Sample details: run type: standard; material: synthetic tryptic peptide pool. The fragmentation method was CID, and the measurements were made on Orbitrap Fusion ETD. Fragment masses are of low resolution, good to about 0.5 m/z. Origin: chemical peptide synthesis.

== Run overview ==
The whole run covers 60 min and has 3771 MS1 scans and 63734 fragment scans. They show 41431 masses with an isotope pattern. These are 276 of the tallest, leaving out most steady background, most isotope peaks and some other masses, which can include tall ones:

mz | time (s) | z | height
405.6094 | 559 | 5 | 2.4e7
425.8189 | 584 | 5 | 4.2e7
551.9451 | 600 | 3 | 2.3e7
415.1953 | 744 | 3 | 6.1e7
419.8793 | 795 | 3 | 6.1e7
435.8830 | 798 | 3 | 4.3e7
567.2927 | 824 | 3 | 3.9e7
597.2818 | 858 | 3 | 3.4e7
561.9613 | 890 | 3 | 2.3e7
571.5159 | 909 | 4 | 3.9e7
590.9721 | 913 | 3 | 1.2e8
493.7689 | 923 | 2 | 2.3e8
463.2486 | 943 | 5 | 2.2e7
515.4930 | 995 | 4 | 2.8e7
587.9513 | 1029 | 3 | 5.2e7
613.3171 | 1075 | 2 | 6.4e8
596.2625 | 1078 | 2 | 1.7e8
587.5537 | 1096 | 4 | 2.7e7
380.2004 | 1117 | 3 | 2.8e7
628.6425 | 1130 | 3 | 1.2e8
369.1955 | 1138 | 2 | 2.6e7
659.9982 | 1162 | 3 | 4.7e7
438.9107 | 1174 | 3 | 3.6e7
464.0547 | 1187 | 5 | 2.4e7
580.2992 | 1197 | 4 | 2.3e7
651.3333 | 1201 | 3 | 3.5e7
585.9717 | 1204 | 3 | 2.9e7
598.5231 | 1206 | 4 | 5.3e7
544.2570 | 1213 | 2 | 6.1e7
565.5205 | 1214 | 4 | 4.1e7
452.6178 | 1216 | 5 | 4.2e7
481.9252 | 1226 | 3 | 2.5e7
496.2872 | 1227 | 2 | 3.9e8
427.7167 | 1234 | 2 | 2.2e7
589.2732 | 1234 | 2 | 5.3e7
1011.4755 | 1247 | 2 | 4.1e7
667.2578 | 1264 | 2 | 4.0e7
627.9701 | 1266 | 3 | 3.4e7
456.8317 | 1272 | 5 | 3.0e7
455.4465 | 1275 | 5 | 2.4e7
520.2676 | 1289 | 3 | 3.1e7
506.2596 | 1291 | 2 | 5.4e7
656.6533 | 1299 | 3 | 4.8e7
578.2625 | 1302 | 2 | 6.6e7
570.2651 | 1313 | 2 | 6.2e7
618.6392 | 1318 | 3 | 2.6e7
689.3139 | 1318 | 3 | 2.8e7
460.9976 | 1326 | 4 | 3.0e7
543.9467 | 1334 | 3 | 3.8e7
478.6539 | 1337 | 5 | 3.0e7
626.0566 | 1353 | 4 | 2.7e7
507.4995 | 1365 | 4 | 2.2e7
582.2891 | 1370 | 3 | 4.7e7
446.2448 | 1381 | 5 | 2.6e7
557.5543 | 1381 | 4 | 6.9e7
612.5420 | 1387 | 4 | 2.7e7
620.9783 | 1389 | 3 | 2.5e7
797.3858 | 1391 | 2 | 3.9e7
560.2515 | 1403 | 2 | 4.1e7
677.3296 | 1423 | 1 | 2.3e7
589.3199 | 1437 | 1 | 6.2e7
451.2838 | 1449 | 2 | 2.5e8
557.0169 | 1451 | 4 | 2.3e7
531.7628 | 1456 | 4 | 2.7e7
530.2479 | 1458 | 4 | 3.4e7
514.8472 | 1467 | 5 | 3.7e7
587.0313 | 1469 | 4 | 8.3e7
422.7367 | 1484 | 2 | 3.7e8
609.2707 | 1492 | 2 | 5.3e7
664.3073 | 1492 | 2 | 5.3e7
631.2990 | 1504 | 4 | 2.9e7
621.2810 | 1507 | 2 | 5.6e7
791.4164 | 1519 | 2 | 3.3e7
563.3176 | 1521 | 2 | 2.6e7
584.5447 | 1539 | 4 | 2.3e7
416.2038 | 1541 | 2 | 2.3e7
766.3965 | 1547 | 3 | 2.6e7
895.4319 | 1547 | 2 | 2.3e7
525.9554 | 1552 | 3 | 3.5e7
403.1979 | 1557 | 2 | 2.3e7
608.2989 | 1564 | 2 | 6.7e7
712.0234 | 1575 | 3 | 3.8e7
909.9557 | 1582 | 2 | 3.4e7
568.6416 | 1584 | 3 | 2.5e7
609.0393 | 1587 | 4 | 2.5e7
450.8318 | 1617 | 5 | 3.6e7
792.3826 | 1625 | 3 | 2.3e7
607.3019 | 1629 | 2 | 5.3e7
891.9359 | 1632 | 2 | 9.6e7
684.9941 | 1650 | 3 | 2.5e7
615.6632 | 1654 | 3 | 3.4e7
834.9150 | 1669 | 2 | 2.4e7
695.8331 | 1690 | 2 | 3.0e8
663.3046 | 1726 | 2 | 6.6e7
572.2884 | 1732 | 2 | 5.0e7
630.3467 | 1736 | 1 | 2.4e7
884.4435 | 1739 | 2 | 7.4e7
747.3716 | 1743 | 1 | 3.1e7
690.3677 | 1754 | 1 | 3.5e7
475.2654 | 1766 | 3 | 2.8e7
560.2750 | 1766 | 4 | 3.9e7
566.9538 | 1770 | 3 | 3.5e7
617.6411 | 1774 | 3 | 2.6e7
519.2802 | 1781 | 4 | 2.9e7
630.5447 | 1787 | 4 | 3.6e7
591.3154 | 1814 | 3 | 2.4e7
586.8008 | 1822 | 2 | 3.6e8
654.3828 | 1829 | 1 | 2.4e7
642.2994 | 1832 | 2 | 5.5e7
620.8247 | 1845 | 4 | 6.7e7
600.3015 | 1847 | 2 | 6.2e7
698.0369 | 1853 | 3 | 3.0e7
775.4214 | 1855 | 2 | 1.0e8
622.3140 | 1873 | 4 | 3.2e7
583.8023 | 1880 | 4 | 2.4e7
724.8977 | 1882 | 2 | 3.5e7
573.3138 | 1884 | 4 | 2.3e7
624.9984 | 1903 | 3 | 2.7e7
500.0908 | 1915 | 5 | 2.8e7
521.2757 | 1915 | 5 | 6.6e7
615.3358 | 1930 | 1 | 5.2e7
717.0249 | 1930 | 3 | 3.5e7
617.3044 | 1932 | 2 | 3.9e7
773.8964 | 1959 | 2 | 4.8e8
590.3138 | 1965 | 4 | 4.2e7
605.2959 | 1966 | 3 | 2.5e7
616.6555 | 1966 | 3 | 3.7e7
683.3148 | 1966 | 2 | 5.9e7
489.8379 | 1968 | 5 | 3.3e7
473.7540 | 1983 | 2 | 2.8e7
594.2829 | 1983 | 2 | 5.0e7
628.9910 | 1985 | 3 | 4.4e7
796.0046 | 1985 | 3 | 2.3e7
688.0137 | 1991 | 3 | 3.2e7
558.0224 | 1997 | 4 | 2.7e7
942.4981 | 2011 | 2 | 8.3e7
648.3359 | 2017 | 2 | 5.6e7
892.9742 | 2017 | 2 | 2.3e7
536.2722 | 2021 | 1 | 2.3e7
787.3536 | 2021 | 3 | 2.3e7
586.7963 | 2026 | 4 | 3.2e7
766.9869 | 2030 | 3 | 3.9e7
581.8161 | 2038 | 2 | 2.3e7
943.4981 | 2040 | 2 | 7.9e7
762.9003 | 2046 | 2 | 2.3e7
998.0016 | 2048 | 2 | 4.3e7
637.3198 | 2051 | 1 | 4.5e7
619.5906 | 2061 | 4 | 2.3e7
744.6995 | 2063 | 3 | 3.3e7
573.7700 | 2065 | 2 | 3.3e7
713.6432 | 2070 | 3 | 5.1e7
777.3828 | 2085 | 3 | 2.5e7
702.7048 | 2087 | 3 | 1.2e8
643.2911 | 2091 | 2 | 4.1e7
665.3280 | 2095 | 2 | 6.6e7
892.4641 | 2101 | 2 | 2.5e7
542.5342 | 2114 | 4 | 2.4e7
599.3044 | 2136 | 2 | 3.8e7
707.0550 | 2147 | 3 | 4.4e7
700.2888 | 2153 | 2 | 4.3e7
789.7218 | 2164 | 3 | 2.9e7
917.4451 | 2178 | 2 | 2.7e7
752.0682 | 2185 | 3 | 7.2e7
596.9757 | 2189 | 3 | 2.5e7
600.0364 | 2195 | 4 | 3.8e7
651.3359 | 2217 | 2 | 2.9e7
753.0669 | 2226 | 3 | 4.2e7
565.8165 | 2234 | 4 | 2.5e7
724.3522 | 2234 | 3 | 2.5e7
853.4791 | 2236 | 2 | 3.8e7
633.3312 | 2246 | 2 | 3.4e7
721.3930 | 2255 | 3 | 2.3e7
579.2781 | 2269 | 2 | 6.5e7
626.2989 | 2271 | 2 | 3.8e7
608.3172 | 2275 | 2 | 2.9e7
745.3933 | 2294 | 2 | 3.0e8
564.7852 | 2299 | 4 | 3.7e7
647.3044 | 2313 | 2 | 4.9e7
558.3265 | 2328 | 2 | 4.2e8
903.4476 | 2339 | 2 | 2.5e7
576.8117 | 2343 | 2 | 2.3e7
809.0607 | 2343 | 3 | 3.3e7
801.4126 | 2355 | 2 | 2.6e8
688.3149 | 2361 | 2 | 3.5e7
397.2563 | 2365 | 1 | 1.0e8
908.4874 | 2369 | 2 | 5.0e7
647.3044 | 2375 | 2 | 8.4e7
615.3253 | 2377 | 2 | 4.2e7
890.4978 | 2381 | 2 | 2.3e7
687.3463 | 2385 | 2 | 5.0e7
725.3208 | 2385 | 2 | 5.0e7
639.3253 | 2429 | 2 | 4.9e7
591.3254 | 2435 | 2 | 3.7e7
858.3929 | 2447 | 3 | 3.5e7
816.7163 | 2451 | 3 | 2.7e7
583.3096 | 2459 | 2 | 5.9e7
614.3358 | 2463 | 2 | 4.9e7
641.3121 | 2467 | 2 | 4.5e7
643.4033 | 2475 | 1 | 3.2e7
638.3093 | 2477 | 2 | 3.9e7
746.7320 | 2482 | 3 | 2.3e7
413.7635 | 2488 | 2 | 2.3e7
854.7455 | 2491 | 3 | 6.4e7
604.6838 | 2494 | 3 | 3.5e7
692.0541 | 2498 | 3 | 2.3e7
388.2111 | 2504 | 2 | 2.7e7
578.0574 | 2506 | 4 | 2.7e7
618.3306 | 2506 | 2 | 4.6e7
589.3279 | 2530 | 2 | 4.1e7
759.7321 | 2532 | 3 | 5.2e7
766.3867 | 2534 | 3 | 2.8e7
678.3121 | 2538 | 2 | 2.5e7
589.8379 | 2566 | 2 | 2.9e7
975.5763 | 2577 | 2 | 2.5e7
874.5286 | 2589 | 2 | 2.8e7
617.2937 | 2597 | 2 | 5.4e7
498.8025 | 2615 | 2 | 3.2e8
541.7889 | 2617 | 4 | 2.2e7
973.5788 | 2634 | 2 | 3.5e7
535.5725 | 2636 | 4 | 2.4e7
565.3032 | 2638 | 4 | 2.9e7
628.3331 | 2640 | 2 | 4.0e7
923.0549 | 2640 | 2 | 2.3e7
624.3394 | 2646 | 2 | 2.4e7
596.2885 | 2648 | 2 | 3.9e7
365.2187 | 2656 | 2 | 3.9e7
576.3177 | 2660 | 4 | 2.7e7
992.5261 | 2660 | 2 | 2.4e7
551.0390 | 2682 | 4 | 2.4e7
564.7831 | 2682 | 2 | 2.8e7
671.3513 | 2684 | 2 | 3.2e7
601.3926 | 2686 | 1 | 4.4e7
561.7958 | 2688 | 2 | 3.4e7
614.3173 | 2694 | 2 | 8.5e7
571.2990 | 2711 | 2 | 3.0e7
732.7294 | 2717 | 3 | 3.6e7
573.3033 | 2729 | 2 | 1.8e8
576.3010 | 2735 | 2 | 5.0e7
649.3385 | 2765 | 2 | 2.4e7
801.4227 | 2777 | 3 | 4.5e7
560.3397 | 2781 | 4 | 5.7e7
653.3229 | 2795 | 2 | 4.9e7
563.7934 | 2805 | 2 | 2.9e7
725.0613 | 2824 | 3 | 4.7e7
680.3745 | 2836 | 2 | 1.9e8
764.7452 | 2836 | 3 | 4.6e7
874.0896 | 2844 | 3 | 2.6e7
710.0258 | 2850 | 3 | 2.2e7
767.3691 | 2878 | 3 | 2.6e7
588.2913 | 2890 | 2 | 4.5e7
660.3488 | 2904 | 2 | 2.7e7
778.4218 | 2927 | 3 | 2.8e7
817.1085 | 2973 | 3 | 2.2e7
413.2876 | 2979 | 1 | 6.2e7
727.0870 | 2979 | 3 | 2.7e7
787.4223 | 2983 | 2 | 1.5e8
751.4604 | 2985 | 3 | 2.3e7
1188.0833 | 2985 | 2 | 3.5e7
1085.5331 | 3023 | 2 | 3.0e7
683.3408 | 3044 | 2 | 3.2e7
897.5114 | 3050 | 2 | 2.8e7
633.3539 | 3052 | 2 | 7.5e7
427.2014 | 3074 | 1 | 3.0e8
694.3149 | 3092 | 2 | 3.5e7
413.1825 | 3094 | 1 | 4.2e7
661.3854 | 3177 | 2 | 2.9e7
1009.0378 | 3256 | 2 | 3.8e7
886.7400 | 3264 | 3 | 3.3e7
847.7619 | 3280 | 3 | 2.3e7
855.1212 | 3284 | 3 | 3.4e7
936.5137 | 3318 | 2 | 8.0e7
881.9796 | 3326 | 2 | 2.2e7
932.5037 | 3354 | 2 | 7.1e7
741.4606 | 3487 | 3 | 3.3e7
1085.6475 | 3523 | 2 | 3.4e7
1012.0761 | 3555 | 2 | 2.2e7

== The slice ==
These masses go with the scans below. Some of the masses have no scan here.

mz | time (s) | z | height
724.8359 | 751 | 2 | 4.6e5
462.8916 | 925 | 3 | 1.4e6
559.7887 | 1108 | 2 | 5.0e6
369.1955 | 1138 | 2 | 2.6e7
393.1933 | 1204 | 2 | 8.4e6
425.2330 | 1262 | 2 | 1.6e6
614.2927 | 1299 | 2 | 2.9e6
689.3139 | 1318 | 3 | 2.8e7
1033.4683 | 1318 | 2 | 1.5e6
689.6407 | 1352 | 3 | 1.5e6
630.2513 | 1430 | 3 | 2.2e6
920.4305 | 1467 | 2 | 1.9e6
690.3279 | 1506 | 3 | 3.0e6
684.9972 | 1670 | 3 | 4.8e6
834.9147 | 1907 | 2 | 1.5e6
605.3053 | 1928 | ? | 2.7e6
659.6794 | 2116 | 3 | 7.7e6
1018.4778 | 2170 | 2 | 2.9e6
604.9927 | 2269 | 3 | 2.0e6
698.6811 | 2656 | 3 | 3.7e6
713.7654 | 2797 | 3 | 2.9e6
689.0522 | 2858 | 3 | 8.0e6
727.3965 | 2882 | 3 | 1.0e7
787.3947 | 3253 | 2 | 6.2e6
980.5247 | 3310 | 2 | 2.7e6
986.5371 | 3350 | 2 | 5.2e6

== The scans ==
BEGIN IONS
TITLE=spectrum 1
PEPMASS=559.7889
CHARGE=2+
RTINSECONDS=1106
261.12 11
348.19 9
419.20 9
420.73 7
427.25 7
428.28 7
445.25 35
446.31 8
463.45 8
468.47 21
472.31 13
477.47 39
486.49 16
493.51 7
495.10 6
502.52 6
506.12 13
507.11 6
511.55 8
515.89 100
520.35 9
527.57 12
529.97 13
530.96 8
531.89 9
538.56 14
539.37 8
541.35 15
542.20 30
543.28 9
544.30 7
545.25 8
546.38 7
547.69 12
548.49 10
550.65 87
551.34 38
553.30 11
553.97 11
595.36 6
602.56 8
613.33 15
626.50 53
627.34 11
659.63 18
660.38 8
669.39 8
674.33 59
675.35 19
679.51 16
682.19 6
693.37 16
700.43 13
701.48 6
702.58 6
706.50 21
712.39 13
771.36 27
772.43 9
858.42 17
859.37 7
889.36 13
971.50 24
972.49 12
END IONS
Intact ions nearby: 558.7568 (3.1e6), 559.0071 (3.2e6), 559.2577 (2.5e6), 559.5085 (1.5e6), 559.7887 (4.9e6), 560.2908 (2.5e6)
Fragment assignments:
y2+ +LE: 261.12
y3+ +S: 348.19
y4+ +A: 419.20
y5+ +S: 506.12
y7+ +PA: 674.33
y9+ +NT: 889.36
b4+: 445.25
b5+ +P: 542.20
b6+ +A: 613.33
b7+ +S: 700.43
b8+ +A: 771.36
b9+ +S: 858.42
b10+ +L: 971.50
b4-H2O+: 427.25
b4-NH3+: 428.28
b6-H2O+: 595.36
precursor-H2O++: 550.65
b4+ isotope: 446.31
b5+ isotope: 543.28
y7+ isotope: 675.35
b7+ isotope: 701.48
b8+ isotope: 772.43
b9+ isotope: 859.37
b10+ isotope: 972.49
Sequence: TKNTPASASLE (confidence 99%)

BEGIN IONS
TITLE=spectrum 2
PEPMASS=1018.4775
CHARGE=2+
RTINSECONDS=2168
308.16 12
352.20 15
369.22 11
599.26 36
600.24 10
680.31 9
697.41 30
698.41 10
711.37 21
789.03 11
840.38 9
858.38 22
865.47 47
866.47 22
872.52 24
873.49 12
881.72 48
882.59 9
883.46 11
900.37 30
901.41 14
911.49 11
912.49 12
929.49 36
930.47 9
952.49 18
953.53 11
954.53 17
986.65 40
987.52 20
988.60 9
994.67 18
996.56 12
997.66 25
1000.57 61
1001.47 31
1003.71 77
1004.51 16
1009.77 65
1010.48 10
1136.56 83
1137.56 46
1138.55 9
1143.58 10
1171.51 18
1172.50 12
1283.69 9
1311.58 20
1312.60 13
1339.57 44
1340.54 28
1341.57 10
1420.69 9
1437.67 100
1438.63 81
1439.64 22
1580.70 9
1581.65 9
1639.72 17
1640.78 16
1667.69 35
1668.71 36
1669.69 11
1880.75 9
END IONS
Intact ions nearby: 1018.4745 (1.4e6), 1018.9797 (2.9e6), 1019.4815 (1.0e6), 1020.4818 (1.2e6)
Fragment assignments:
y3+ +PPR: 369.22
y7+: 697.41
y9+ +PA: 865.47
y10+ +S: 952.49
y12+ +PS: 1136.56
y13+ +F: 1283.69
y15+ +PG: 1437.67
y18++ +PAR: 881.72
b5+: 599.26
b8+ +PGF: 900.37
b11+ +PSS: 1171.51
b13+ +PA: 1339.57
b16+ +PGS: 1580.70
b17+ +S: 1667.69
y3-NH3+: 352.20
y7-NH3+: 680.31
y15-NH3+: 1420.69
a13+: 1311.58
a17+: 1639.72
y18-H2O++ or a8+: 872.52
precursor-H2O++: 1009.77
y7+ isotope: 698.41
y9+ isotope: 866.47
b8+ isotope: 901.41
y10+ isotope: 953.53
y12+ isotope: 1137.56
b11+ isotope: 1172.50
b13+ isotope: 1340.54
y15+ isotope: 1438.63
b16+ isotope: 1581.65
b17+ isotope: 1668.71
Sequence: C[Pyro-carbamidomethyl]MPARPGFPSSPAPGSSPPR (confidence 65%) / other (confidence 35%)

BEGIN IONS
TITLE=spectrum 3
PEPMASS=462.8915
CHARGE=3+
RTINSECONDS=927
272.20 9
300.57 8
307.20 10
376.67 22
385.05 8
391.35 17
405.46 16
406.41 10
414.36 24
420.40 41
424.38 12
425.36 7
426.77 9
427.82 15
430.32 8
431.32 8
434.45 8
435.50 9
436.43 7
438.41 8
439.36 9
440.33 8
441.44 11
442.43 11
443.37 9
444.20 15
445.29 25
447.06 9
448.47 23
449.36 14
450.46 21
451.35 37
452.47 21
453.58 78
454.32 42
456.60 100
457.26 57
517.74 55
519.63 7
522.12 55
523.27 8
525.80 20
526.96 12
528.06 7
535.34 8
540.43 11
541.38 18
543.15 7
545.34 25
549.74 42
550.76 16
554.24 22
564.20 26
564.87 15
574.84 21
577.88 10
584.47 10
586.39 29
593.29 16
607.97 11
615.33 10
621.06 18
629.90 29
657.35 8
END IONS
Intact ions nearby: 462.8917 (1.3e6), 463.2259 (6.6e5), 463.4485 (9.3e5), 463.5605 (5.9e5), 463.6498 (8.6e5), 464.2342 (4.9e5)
Fragment assignments:
y2+ +C[Carbamidomethyl]K: 307.20
y6+: 657.35
y9++ +TLY: 517.74
y10++ +H: 586.39
y11++ +S: 629.90
y11+++: 420.40
b5+: 454.32
precursor-H2O+++: 457.26
Sequence: GASHTLYGHGVC[Carbamidomethyl]K (confidence 99%)

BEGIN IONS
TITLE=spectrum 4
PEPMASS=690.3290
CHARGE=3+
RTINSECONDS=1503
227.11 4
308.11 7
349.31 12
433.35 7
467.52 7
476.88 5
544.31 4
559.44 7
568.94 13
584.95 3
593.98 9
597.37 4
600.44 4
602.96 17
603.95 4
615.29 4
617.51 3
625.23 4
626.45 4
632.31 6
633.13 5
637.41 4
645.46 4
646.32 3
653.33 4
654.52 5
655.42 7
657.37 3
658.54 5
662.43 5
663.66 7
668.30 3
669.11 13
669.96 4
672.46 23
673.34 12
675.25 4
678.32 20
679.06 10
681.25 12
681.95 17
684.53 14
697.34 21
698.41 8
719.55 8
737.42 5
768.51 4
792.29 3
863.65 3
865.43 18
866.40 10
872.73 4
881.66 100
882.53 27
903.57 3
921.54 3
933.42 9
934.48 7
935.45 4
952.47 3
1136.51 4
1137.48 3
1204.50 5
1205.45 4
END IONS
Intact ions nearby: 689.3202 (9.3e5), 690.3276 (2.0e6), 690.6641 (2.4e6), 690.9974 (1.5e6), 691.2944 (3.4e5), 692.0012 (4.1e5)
Fragment assignments:
y6+: 600.44
y7+ +P: 697.34
y7++: 349.31
y9+ +PA: 865.43
y10+ +S: 952.47
y10++: 476.88
y12+ +PS: 1136.51
y12++: 568.94
y15++ +PGF: 719.55
y18++ +PAR: 881.66
b2+ +C[Carbamidomethyl]M[Oxidation]: 308.11
b5+ +PAR: 632.31
b8+ +PGF: 933.42
b10++ +PS: 559.44
b11+ +S: 1204.50
b11++: 602.96
b5-NH3+: 615.29
b11-H2O++: 593.98
precursor-H2O+++: 684.53
y7+ isotope: 698.41
y9+ isotope: 866.40
y12+ isotope: 1137.48
b11+ isotope: 1205.45
Sequence: C[Carbamidomethyl]M[Oxidation]PARPGFPSSPAPGSSPPR (confidence 90%)

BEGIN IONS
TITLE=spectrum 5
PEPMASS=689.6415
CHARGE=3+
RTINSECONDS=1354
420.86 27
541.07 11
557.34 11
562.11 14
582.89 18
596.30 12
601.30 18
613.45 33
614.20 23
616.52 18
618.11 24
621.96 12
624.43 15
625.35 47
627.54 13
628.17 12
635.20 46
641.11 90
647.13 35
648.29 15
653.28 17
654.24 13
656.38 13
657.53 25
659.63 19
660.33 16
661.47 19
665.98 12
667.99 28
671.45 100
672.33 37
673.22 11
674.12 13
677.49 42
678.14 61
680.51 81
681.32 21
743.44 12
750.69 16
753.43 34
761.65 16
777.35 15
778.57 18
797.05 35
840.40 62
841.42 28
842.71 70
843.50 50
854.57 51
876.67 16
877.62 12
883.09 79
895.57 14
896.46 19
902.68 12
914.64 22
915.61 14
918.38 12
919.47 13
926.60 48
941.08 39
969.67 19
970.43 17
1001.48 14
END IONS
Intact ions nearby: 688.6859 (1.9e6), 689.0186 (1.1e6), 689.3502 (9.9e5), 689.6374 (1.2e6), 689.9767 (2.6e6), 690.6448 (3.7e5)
Fragment assignments:
y5+: 557.34
y6+ +V: 656.38
y7+ +S: 743.44
y8+ +P: 840.40
y13++: 753.43
y14++ +S: 797.05
y15++ +N[Deamidated]: 854.57
y16++ +G: 883.09
y17++ +S: 926.60
y18+++ +S: 647.13
b7+: 562.11
b12++: 614.20
y8+ isotope: 841.42
Sequence: AGSSGN[Deamidated]SC[Carbamidomethyl]ITYQPSVSGEHK (confidence 95%)

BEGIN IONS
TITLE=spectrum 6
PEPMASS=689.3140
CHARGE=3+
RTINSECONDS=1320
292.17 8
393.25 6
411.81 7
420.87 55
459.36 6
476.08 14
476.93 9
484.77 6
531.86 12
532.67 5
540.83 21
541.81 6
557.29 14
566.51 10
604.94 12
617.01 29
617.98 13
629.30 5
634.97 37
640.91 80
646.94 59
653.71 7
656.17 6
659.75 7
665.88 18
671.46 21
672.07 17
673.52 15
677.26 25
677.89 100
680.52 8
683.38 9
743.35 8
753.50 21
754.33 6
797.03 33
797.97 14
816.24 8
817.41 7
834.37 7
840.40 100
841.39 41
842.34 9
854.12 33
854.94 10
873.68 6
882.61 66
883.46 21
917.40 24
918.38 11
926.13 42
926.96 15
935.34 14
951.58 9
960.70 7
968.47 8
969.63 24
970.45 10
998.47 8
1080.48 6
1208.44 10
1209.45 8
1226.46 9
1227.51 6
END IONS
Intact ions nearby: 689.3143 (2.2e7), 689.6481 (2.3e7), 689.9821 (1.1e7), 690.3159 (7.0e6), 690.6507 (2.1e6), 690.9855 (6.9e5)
Compared with scan 5, the neutral mass is about 0.98 Da lighter. Shared peaks include that scan's y7+, y8+, y13++, y14++, y15++, y16++, y17++ and y18+++.
Fragment assignments:
y5+: 557.29
y6+ +V: 656.17
y7+ +S: 743.35
y8+ +P: 840.40
y8++: 420.87
y9+ +Q: 968.47
y9++: 484.77
y10++ +Y: 566.51
y11++ +T: 617.01
y12++ +I: 673.52
y13++ +C[Carbamidomethyl]: 753.50
y14++ +S: 797.03
y14+++: 531.86
y15++ +N: 854.12
y16++ +G: 882.61
y17++ +S: 926.13
y18++ +S: 969.63
y18+++: 646.94
y19+++ +G: 665.88
b9+: 834.37
b10+ +T: 935.34
b12+ +YQ: 1226.46
b9-H2O+: 816.24
b10-H2O++: 459.36
b11-H2O+: 1080.48
b11-H2O++: 540.83
b12-H2O+: 1208.44
b12-H2O++: 604.94
b19-H2O++ or y9-NH3+: 951.58
precursor-H2O+++: 683.38
y8+ isotope: 841.39
b12+ isotope: 1227.51
Sequence: AGSSGNSC[Carbamidomethyl]ITYQPSVSGEHK (confidence 99%)

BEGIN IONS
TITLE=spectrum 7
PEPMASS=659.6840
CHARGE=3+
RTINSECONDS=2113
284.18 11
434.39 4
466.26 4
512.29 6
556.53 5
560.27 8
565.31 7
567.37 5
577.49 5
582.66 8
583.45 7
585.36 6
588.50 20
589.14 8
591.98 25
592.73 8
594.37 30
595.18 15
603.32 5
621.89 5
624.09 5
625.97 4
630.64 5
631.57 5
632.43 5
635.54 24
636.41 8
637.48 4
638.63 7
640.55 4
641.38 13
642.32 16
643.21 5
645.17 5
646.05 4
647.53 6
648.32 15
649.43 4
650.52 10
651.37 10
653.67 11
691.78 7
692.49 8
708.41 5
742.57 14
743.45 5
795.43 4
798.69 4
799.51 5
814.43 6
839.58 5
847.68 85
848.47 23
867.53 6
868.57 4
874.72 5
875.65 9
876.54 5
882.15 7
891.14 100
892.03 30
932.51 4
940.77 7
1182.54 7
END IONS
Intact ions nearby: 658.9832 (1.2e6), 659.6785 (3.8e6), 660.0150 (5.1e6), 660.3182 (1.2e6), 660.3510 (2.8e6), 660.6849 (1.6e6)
Fragment assignments:
y5+: 594.37
y11+: 1182.54
y11++: 591.98
y12++ +S: 635.54
y13++ +L: 691.78
y14++ +T: 742.57
y16++ +PL: 847.68
y17++ +S: 891.14
b3+ +PVS: 284.18
b7+: 708.41
b8+ +S: 795.43
b12++: 588.50
b14++ +AH: 692.49
precursor-H2O+++: 653.67
Sequence: PVSPLTLSPGPEAHQGFSR (confidence 90%)

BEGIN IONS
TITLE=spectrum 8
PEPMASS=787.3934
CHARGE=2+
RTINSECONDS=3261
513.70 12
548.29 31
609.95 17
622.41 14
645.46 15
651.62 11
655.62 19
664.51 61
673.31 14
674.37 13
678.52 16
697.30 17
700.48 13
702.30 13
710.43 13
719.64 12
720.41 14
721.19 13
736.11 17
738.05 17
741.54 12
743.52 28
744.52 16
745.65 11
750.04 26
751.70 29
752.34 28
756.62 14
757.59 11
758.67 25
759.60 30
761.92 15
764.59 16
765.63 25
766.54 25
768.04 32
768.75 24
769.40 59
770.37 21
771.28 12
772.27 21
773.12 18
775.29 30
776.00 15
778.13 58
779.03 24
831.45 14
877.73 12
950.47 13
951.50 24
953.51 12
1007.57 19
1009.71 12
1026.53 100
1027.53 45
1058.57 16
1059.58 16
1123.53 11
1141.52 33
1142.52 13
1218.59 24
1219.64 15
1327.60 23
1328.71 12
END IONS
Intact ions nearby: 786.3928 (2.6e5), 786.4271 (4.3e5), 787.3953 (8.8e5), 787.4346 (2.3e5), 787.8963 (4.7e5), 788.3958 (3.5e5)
Fragment assignments:
y7+: 743.52
y10+ +PSV: 1026.53
y11+ +D: 1141.52
y12+ +W: 1327.60
y12++: 664.51
y13++ +F: 738.05
b4+: 548.29
b7+ +PSV: 831.45
b9+ +NL: 1058.57
y11-H2O+: 1123.53
precursor-H2O++: 778.13
y7+ isotope: 744.52
y10+ isotope: 1027.53
y11+ isotope: 1142.52
y12+ isotope: 1328.71
Sequence: VFWDPSVNLFGHVG (confidence 99%)

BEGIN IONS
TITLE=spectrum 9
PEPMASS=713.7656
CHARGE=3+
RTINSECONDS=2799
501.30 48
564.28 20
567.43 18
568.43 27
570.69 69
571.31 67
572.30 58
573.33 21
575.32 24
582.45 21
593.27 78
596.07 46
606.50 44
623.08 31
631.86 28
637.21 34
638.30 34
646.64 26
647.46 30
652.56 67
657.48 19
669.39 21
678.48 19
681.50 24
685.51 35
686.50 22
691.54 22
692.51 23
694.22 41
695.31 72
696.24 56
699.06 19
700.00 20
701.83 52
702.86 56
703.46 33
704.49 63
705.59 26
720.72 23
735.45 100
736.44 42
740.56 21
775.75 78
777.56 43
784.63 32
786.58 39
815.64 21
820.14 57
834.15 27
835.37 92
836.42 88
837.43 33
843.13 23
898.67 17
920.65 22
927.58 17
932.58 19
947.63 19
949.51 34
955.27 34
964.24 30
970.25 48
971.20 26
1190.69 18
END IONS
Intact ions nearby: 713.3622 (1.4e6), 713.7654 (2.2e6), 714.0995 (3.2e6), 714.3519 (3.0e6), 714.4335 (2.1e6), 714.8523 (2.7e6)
Fragment assignments:
y5+: 501.30
y7+ +YA: 735.45
y9+ +LT: 949.51
y15++: 786.58
y16++ +I: 843.13
y18++ +LE: 964.24
b5+: 568.43
b11+: 1190.69
b11++: 596.07
b12++ +L: 652.56
b13++ +T: 702.86
b14++ +Y: 784.63
b15++ +A: 820.14
b18++ +PGT: 947.63
y9-NH3+: 932.58
y16-H2O++: 834.15
y17-H2O++: 898.67
y7+ isotope: 736.44
Sequence: VILEIGQKPVILTYAPGTVK (confidence 99%)

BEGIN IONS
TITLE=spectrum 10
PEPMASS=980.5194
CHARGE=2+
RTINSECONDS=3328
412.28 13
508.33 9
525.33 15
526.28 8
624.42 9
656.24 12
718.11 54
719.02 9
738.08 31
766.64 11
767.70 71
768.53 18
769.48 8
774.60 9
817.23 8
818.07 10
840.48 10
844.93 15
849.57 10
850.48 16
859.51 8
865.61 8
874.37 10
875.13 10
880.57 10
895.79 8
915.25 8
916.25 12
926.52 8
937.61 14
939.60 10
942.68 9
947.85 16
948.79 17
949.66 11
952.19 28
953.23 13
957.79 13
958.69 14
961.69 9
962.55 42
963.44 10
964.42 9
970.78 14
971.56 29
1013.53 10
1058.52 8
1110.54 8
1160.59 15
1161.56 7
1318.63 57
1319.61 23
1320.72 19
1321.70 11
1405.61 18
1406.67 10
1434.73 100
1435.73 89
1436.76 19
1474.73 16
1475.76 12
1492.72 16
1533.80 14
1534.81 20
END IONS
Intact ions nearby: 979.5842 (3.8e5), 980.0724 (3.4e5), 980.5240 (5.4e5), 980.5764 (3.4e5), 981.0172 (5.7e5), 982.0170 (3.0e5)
Fragment assignments:
y6+: 656.24
y8+ +AL: 840.48
y10+ +FA: 1058.52
y12+ +PY: 1318.63
y13+ +S: 1405.61
y14+ +S: 1492.72
y16++ +AA: 818.07
y14-H2O+: 1474.73
y14-H2O++: 738.08
y17-H2O++: 865.61
y18-H2O++: 915.25
b7-H2O+: 624.42
b15-H2O+: 1534.81
precursor-H2O++: 971.56
y12+ isotope: 1319.61
y13+ isotope: 1406.67
y14-H2O+ isotope: 1475.76
Sequence: LVLAASSPYFAALFTGGM[Oxidation]K (confidence 99%)

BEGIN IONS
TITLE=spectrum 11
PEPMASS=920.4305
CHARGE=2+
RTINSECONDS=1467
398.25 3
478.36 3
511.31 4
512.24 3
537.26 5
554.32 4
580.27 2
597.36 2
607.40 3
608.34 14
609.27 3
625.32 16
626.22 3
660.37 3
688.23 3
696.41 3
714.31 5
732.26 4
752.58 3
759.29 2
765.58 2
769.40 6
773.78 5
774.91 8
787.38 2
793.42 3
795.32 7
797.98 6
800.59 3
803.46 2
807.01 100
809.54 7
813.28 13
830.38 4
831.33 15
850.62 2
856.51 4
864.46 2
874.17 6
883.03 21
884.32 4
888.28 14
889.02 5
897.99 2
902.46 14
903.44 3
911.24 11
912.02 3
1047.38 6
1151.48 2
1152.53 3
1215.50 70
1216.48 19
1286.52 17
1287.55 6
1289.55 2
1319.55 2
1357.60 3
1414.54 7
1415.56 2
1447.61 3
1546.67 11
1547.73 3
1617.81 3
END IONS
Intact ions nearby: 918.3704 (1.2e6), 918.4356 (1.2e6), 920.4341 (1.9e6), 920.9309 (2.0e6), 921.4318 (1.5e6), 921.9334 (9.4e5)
Fragment assignments:
y7+: 688.23
y8+ +A: 759.29
y9+ +A: 830.38
y11+ +GC[Carbamidomethyl]: 1047.38
y13+ +PA: 1215.50
y14+ +A: 1286.52
y15+ +A: 1357.60
y16+ +G: 1414.54
y18++ +PT: 807.01
b6+: 554.32
b7+ +A: 625.32
b9+ +PA: 793.42
b13+: 1152.53
b14+ +H: 1289.55
b16+ +SA: 1447.61
b17+ +V: 1546.67
b18+ +A: 1617.81
b19++ +M[Oxidation]: 883.03
y9-NH3+: 813.28
b6-NH3+: 537.26
b7-H2O+: 607.40
a4+: 398.25
a7+: 597.36
b7-NH3+ or y13++: 608.34
precursor-H2O++: 911.24
b7+ isotope: 626.22
y13+ isotope: 1216.48
y14+ isotope: 1287.55
y16+ isotope: 1415.56
b17+ isotope: 1547.73
Sequence: LNPTGAAPAGC[Carbamidomethyl]AAHSAVAM[Oxidation]G (confidence 99%)

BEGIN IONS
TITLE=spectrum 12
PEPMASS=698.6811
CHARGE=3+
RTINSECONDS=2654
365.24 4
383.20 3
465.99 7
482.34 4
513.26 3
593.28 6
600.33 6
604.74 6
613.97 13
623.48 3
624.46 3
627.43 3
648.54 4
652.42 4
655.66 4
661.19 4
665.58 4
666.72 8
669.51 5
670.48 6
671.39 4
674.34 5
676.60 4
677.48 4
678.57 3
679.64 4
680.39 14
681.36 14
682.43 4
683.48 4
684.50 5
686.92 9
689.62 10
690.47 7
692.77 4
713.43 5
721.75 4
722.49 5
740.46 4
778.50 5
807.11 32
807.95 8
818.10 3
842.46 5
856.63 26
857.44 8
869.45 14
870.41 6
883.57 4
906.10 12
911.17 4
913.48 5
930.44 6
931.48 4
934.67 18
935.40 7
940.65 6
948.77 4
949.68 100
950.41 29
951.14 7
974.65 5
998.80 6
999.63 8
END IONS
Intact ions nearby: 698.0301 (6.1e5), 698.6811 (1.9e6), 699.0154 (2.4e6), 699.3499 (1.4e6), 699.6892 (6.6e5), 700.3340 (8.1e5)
Fragment assignments:
y5+: 674.34
y8+ +GAQ: 930.44
y14++: 807.11
y15++ +V: 856.63
y17++ +SV: 949.68
b4+: 383.20
b5+ +V: 482.34
b7+ +GI: 652.42
y16++ or b17++: 906.10
y8+ isotope: 931.48
Sequence: PVSVVGIFSYDGAQDQFHK (confidence 99%)

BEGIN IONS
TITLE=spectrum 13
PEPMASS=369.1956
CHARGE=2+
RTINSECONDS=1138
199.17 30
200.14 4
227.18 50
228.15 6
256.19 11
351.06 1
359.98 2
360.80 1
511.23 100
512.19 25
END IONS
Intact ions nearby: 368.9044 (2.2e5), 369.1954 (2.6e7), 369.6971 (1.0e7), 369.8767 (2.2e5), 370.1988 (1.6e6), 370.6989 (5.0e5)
Fragment assignments: nothing assigned
Sequence: no peptide assigned

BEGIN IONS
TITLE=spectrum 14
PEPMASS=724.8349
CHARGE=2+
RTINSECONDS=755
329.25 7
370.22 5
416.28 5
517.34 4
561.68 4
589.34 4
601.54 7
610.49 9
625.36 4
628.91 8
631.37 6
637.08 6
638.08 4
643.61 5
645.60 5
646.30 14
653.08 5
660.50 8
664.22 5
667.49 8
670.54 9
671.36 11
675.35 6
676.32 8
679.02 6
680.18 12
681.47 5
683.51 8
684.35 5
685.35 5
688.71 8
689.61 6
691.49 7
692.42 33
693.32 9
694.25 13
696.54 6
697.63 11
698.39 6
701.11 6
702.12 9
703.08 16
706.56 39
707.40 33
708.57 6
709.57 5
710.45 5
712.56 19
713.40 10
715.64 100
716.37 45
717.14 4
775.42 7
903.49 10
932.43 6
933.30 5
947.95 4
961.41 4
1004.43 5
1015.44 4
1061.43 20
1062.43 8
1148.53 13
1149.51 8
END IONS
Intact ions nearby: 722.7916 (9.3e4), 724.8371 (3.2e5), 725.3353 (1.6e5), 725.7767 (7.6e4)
Fragment assignments: nothing assigned
Sequence: none found

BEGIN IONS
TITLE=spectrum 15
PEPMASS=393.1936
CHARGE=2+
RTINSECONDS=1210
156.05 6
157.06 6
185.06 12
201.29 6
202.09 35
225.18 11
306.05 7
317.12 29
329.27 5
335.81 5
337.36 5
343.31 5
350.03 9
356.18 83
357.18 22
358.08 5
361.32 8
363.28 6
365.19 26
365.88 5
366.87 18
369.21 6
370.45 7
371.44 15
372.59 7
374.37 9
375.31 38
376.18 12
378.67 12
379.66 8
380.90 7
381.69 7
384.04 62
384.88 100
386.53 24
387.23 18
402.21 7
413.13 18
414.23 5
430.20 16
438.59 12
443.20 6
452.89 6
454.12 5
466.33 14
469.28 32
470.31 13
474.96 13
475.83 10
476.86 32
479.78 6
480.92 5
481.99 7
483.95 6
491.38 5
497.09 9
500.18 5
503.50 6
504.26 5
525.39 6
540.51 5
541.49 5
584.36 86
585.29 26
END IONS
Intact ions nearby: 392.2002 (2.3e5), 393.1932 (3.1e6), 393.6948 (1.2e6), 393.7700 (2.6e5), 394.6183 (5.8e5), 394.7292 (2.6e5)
Fragment assignments:
y1+ +H: 156.05
y3+ +SI: 356.18
y4+ +I: 469.28
y5+ +D: 584.36
b2+ +SN: 202.09
b3+ +D: 317.12
b4+ +I: 430.20
b2-NH3+: 185.06
b4-NH3+: 413.13
b5-NH3+: 500.18
a4+: 402.21
precursor-H2O++: 384.04
y3+ isotope: 357.18
b4-NH3+ isotope: 414.23
y4+ isotope: 470.31
y5+ isotope: 585.29
Sequence: SNDISIH (confidence 85%) / NSDLSIH (confidence 10%)
The evidence is split between these peptides.

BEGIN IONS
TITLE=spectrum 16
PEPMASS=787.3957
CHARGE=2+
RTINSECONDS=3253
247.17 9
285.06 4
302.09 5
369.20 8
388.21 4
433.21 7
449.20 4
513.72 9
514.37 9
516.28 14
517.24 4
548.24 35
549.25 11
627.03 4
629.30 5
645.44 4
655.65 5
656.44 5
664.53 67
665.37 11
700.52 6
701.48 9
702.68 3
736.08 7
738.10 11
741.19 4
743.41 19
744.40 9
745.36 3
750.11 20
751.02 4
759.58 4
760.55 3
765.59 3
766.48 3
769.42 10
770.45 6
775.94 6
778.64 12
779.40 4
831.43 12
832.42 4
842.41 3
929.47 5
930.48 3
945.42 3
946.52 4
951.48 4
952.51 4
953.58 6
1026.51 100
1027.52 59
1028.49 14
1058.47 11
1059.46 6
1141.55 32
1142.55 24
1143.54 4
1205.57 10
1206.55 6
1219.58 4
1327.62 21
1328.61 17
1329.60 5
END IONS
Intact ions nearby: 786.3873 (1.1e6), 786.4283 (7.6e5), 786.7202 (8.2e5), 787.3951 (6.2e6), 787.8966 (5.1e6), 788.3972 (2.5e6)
The same precursor as scan 8 and at about the same time. Shared peaks include scan 8's b7+, b9+, y7+, y10+, y11+, y12+, y12++ and y13++.
Fragment assignments:
y4+: 369.20
y5+ +F: 516.28
y6+ +L: 629.30
y7+ +N: 743.41
y8+ +V: 842.41
y9+ +S: 929.47
y10+ +P: 1026.51
y10++: 513.72
y11+ +D: 1141.55
y12+ +W: 1327.62
y12++: 664.53
y13++ +F: 738.10
b2+ +VF: 247.17
b3+ +W: 433.21
b4+ +D: 548.24
b5+ +P: 645.44
b7+ +SV: 831.43
b8+ +N: 945.42
b9+ +L: 1058.47
b10+ +F: 1205.57
b13++ +GHV: 750.11
precursor-H2O++: 778.64
y5+ isotope: 517.24
b4+ isotope: 549.25
y7+ isotope: 744.40
b7+ isotope: 832.42
y9+ isotope: 930.48
y10+ isotope: 1027.52
b9+ isotope: 1059.46
y11+ isotope: 1142.55
b10+ isotope: 1206.55
y12+ isotope: 1328.61
Sequence: VFWDPSVNLFGHVG (confidence 99%)

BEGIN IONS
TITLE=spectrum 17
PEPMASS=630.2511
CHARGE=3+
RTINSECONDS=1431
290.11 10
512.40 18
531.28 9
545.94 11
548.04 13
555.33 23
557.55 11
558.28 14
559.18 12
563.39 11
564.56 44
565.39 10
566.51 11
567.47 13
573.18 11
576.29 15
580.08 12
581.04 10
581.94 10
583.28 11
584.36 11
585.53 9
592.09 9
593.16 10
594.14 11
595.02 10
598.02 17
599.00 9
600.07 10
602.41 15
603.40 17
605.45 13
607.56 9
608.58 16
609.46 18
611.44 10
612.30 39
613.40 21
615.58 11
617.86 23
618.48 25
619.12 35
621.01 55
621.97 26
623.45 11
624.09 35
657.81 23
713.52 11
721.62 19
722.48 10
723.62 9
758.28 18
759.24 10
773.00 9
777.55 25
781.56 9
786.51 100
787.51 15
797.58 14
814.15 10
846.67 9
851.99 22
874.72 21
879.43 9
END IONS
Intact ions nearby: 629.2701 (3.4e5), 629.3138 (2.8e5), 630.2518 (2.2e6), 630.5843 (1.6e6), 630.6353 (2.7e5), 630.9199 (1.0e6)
Fragment assignments:
y7+: 758.28
y9++ +HQ: 512.40
y10++ +Q: 576.29
y11++ +Y: 657.81
y13++ +EQ: 786.51
y14++ +M: 851.99
b8++: 566.51
b12++: 781.56
a2+: 290.11
y7+ isotope: 759.24
Sequence: WMEQYQHQPM[Oxidation]ADDHG (confidence 99%)

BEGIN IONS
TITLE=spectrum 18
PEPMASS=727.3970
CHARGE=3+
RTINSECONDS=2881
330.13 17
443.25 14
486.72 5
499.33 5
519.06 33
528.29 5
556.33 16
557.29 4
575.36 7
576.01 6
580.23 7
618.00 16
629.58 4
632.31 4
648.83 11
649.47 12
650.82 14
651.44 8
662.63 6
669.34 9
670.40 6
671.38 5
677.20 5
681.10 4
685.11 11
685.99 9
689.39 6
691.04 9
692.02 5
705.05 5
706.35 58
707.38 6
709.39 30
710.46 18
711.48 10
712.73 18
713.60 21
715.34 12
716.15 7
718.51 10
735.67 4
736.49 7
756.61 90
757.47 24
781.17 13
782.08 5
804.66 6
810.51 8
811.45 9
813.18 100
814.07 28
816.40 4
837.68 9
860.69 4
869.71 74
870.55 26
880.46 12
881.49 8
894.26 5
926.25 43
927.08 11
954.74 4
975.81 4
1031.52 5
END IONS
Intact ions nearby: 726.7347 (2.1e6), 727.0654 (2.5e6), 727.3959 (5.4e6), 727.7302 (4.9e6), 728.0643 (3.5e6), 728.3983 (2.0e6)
Fragment assignments:
y8+: 880.46
y9++ +R: 519.06
y10++ +I: 575.36
y11++ +F: 648.83
y13++ +SQ: 756.61
y14++ +L: 813.18
y15++ +L: 869.71
y16++ +L: 926.25
y16+++: 618.00
y17++ +V: 975.81
b3+ +DDV: 330.13
b4+ +L: 443.25
b5+ +L: 556.33
b6+ +L: 669.34
b9+ +SQF: 1031.52
a5+: 528.29
b11++ or y17+++: 650.82
b5+ isotope: 557.29
y8+ isotope: 881.49
Sequence: DDVLLLSQFIRPHGGM[Oxidation]LPR (confidence 99%)

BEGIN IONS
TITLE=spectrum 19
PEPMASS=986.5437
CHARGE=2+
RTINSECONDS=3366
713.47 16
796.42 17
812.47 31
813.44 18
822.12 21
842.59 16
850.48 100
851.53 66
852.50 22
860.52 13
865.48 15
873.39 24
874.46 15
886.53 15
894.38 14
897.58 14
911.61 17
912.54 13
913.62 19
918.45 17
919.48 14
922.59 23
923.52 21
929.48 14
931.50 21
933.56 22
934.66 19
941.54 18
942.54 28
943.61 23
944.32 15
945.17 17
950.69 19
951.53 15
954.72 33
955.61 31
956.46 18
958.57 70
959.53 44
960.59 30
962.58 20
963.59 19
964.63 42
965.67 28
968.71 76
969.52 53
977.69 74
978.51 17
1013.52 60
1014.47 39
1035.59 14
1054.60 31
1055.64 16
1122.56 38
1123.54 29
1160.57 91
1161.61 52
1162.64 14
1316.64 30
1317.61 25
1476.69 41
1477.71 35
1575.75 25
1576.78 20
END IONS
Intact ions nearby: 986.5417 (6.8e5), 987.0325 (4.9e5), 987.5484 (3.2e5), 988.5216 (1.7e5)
Fragment assignments:
y8+: 850.48
y9+ +Y: 1013.52
y10+ +F: 1160.57
y12+ +GV: 1316.64
y13+ +C[Carbamidomethyl]: 1476.69
y14+ +V: 1575.75
y16++ +GI: 873.39
b7+: 713.47
b8+ +V: 812.47
b10+ +FY: 1122.56
b9-H2O+: 941.54
a9+: 931.50
precursor-H2O++: 977.69
b8+ isotope: 813.44
y8+ isotope: 851.53
y9+ isotope: 1014.47
b10+ isotope: 1123.54
y10+ isotope: 1161.61
y12+ isotope: 1317.61
y13+ isotope: 1477.71
y14+ isotope: 1576.78
Sequence: LIGIVC[Carbamidomethyl]GVFYPSSLAFTK (confidence 90%)

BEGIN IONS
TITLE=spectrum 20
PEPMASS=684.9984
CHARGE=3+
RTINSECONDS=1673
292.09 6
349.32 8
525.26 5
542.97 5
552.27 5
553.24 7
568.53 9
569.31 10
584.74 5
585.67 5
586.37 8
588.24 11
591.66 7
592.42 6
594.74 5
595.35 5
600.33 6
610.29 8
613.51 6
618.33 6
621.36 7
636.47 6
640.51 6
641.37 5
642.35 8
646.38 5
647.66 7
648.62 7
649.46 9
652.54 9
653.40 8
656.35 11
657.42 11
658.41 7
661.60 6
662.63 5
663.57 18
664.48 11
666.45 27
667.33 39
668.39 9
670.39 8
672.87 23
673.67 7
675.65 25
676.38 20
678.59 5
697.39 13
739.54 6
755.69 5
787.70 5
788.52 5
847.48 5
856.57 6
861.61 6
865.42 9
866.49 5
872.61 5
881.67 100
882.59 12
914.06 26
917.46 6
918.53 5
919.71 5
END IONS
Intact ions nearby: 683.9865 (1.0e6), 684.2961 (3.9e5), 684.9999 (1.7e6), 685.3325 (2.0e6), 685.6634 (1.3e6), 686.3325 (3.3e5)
Relative to scan 4, the neutral mass is about 15.99 Da lighter. Shared peaks include scan 4's y6+, y7+, y7++, y9+ and y18++. Shifted by that mass: that scan's b2+ to 292.09, b8+ to 917.46.
Fragment assignments:
y6+: 600.33
y7+ +P: 697.39
y7++: 349.32
y9+ +PA: 865.42
y13++: 642.35
y18++: 881.67
b2+ +C[Carbamidomethyl]M: 292.09
b8+: 917.46
y5-H2O+: 525.26
y9-H2O+: 847.48
y18+++ or a5+: 588.24
y9+ isotope: 866.49
Sequence: C[Carbamidomethyl]MPARPGFPSSPAPGSSPPR (confidence 90%)

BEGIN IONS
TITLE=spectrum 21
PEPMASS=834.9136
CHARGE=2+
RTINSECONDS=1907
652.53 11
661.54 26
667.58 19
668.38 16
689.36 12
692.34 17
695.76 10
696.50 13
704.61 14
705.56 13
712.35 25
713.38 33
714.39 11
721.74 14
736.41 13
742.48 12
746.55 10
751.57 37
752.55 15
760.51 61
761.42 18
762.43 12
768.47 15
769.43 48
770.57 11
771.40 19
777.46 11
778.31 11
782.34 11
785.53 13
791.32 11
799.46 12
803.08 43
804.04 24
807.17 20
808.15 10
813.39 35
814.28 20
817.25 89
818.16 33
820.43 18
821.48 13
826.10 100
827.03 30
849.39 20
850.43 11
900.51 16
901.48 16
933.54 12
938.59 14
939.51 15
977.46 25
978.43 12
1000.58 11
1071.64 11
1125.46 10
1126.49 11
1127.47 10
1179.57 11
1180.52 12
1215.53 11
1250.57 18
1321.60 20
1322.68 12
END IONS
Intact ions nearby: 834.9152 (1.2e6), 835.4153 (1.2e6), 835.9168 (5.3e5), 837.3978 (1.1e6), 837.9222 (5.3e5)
Fragment assignments:
y7+: 692.34
y8+ +Q: 820.43
y9+ +L: 933.54
b8+: 736.41
b9+ +L: 849.39
b10+ +Q: 977.46
b12+ +TT: 1179.57
b13+ +A: 1250.57
b14+ +A: 1321.60
b16++ +SE: 769.43
precursor-H2O++: 826.10
b9+ isotope: 850.43
b10+ isotope: 978.43
b14+ isotope: 1322.68
Sequence: HSPAGSQALQTTAASEL (confidence 99%)

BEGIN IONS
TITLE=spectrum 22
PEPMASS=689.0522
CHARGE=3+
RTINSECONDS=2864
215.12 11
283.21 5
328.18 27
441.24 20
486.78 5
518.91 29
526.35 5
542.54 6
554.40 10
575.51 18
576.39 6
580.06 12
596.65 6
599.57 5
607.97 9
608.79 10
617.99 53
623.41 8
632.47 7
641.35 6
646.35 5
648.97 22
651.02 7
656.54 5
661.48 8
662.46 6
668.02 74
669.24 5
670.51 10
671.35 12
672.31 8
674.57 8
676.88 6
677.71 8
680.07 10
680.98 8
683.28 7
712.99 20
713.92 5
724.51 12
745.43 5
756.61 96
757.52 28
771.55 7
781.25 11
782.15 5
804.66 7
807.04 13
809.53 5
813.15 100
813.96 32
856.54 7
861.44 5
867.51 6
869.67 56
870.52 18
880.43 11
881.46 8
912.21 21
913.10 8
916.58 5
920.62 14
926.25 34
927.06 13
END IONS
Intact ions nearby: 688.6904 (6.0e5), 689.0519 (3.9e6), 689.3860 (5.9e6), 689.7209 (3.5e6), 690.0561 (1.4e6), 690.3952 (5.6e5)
Compared with scan 18, the neutral mass is about 115.03 Da lighter. The peaks in common include that scan's y9++, y10++, y11++, y13++, y14++, y15++, y16++ and y16+++. Moved by the same mass: scan 18's b3+ to 215.12 (b2+ here), b4+ to 328.18 (b3+ here), b5+ to 441.24 (b4+ here), b6+ to 554.40 (b5+ here), b9+ to 916.58 (b8+ here).
Fragment assignments:
y6+: 646.35
y8+ +PH: 880.43
y9++ +R: 518.91
y10++ +I: 575.51
y11++ +F: 648.97
y12++ +Q: 712.99
y13++ +S: 756.61
y14++ +L: 813.15
y15++ +L: 869.67
y15+++: 580.06
y16++ +L: 926.25
y16+++: 617.99
b2+ +DV: 215.12
b3+ +L: 328.18
b4+ +L: 441.24
b5+ +L: 554.40
b6+ +S: 641.35
b8+ +QF: 916.58
b6-H2O+: 623.41
y8+ isotope: 881.46
Sequence: DVLLLSQFIRPHGGM[Oxidation]LPR (confidence 99%)

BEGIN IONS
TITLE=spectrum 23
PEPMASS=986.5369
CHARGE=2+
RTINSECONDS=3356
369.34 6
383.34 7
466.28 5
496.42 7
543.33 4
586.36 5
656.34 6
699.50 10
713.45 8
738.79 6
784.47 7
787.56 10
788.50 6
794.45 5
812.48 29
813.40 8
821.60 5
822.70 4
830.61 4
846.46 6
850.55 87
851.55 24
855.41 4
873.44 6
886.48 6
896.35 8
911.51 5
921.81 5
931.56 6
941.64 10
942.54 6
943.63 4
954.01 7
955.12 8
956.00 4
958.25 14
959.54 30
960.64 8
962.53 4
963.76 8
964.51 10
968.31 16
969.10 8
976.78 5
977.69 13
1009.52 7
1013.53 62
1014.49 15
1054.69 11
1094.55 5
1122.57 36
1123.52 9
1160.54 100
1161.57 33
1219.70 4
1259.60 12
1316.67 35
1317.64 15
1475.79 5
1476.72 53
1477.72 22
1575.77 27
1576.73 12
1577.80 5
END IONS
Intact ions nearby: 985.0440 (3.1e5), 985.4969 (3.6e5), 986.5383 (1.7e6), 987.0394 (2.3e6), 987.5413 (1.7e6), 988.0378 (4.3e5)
Same precursor as scan 19 and at about the same time. The peaks in common include scan 19's b10+, y8+, y9+, y10+, y12+, y13+, y14+ and y16++.
Fragment assignments:
y4+: 466.28
y8+: 850.55
y9+ +Y: 1013.53
y10+ +F: 1160.54
y11+ +V: 1259.60
y12+ +G: 1316.67
y13+ +C[Carbamidomethyl]: 1476.72
y13++: 738.79
y14+ +V: 1575.77
y16++ +GI: 873.44
b5+: 496.42
b6+ +C[Carbamidomethyl]: 656.34
b7+ +G: 713.45
b8+ +V: 812.48
b9+ +F: 959.54
b10+ +Y: 1122.57
b11+ +P: 1219.70
b15+: 1577.80
b8-H2O+: 794.45
b9-H2O+: 941.64
a4+: 369.34
a8+: 784.47
a9+: 931.56
a10+: 1094.55
precursor-H2O++: 977.69
b8+ isotope: 813.40
y8+ isotope: 851.55
b9+ isotope: 960.64
y9+ isotope: 1014.49
b10+ isotope: 1123.52
y10+ isotope: 1161.57
y12+ isotope: 1317.64
y13+ isotope: 1477.72
y14+ isotope: 1576.73
Sequence: LIGIVC[Carbamidomethyl]GVFYPSSLAFTK (confidence 99%)

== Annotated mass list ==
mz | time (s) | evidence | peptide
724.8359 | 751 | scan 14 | not assigned
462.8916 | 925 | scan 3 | GASHTLYGHGVC[Carbamidomethyl]K
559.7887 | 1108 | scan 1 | TKNTPASASLE
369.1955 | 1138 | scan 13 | not assigned
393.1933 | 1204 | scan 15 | SNDISIH
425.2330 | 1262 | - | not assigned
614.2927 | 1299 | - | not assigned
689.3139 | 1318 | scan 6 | AGSSGNSC[Carbamidomethyl]ITYQPSVSGEHK
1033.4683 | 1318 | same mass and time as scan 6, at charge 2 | AGSSGNSC[Carbamidomethyl]ITYQPSVSGEHK
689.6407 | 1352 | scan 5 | AGSSGN[Deamidated]SC[Carbamidomethyl]ITYQPSVSGEHK
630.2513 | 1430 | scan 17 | WMEQYQHQPM[Oxidation]ADDHG
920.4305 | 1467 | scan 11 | LNPTGAAPAGC[Carbamidomethyl]AAHSAVAM[Oxidation]G
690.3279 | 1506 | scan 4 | C[Carbamidomethyl]M[Oxidation]PARPGFPSSPAPGSSPPR
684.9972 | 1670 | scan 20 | C[Carbamidomethyl]MPARPGFPSSPAPGSSPPR
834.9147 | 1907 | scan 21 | HSPAGSQALQTTAASEL
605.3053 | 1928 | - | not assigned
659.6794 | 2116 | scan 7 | PVSPLTLSPGPEAHQGFSR
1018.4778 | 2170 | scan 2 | C[Pyro-carbamidomethyl]MPARPGFPSSPAPGSSPPR (uncertain)
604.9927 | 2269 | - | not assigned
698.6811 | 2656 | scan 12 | PVSVVGIFSYDGAQDQFHK
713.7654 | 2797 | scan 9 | VILEIGQKPVILTYAPGTVK
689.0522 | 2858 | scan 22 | DVLLLSQFIRPHGGM[Oxidation]LPR
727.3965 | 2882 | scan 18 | DDVLLLSQFIRPHGGM[Oxidation]LPR
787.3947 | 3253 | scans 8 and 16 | VFWDPSVNLFGHVG
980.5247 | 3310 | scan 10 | LVLAASSPYFAALFTGGM[Oxidation]K
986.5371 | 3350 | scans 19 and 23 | LIGIVC[Carbamidomethyl]GVFYPSSLAFTK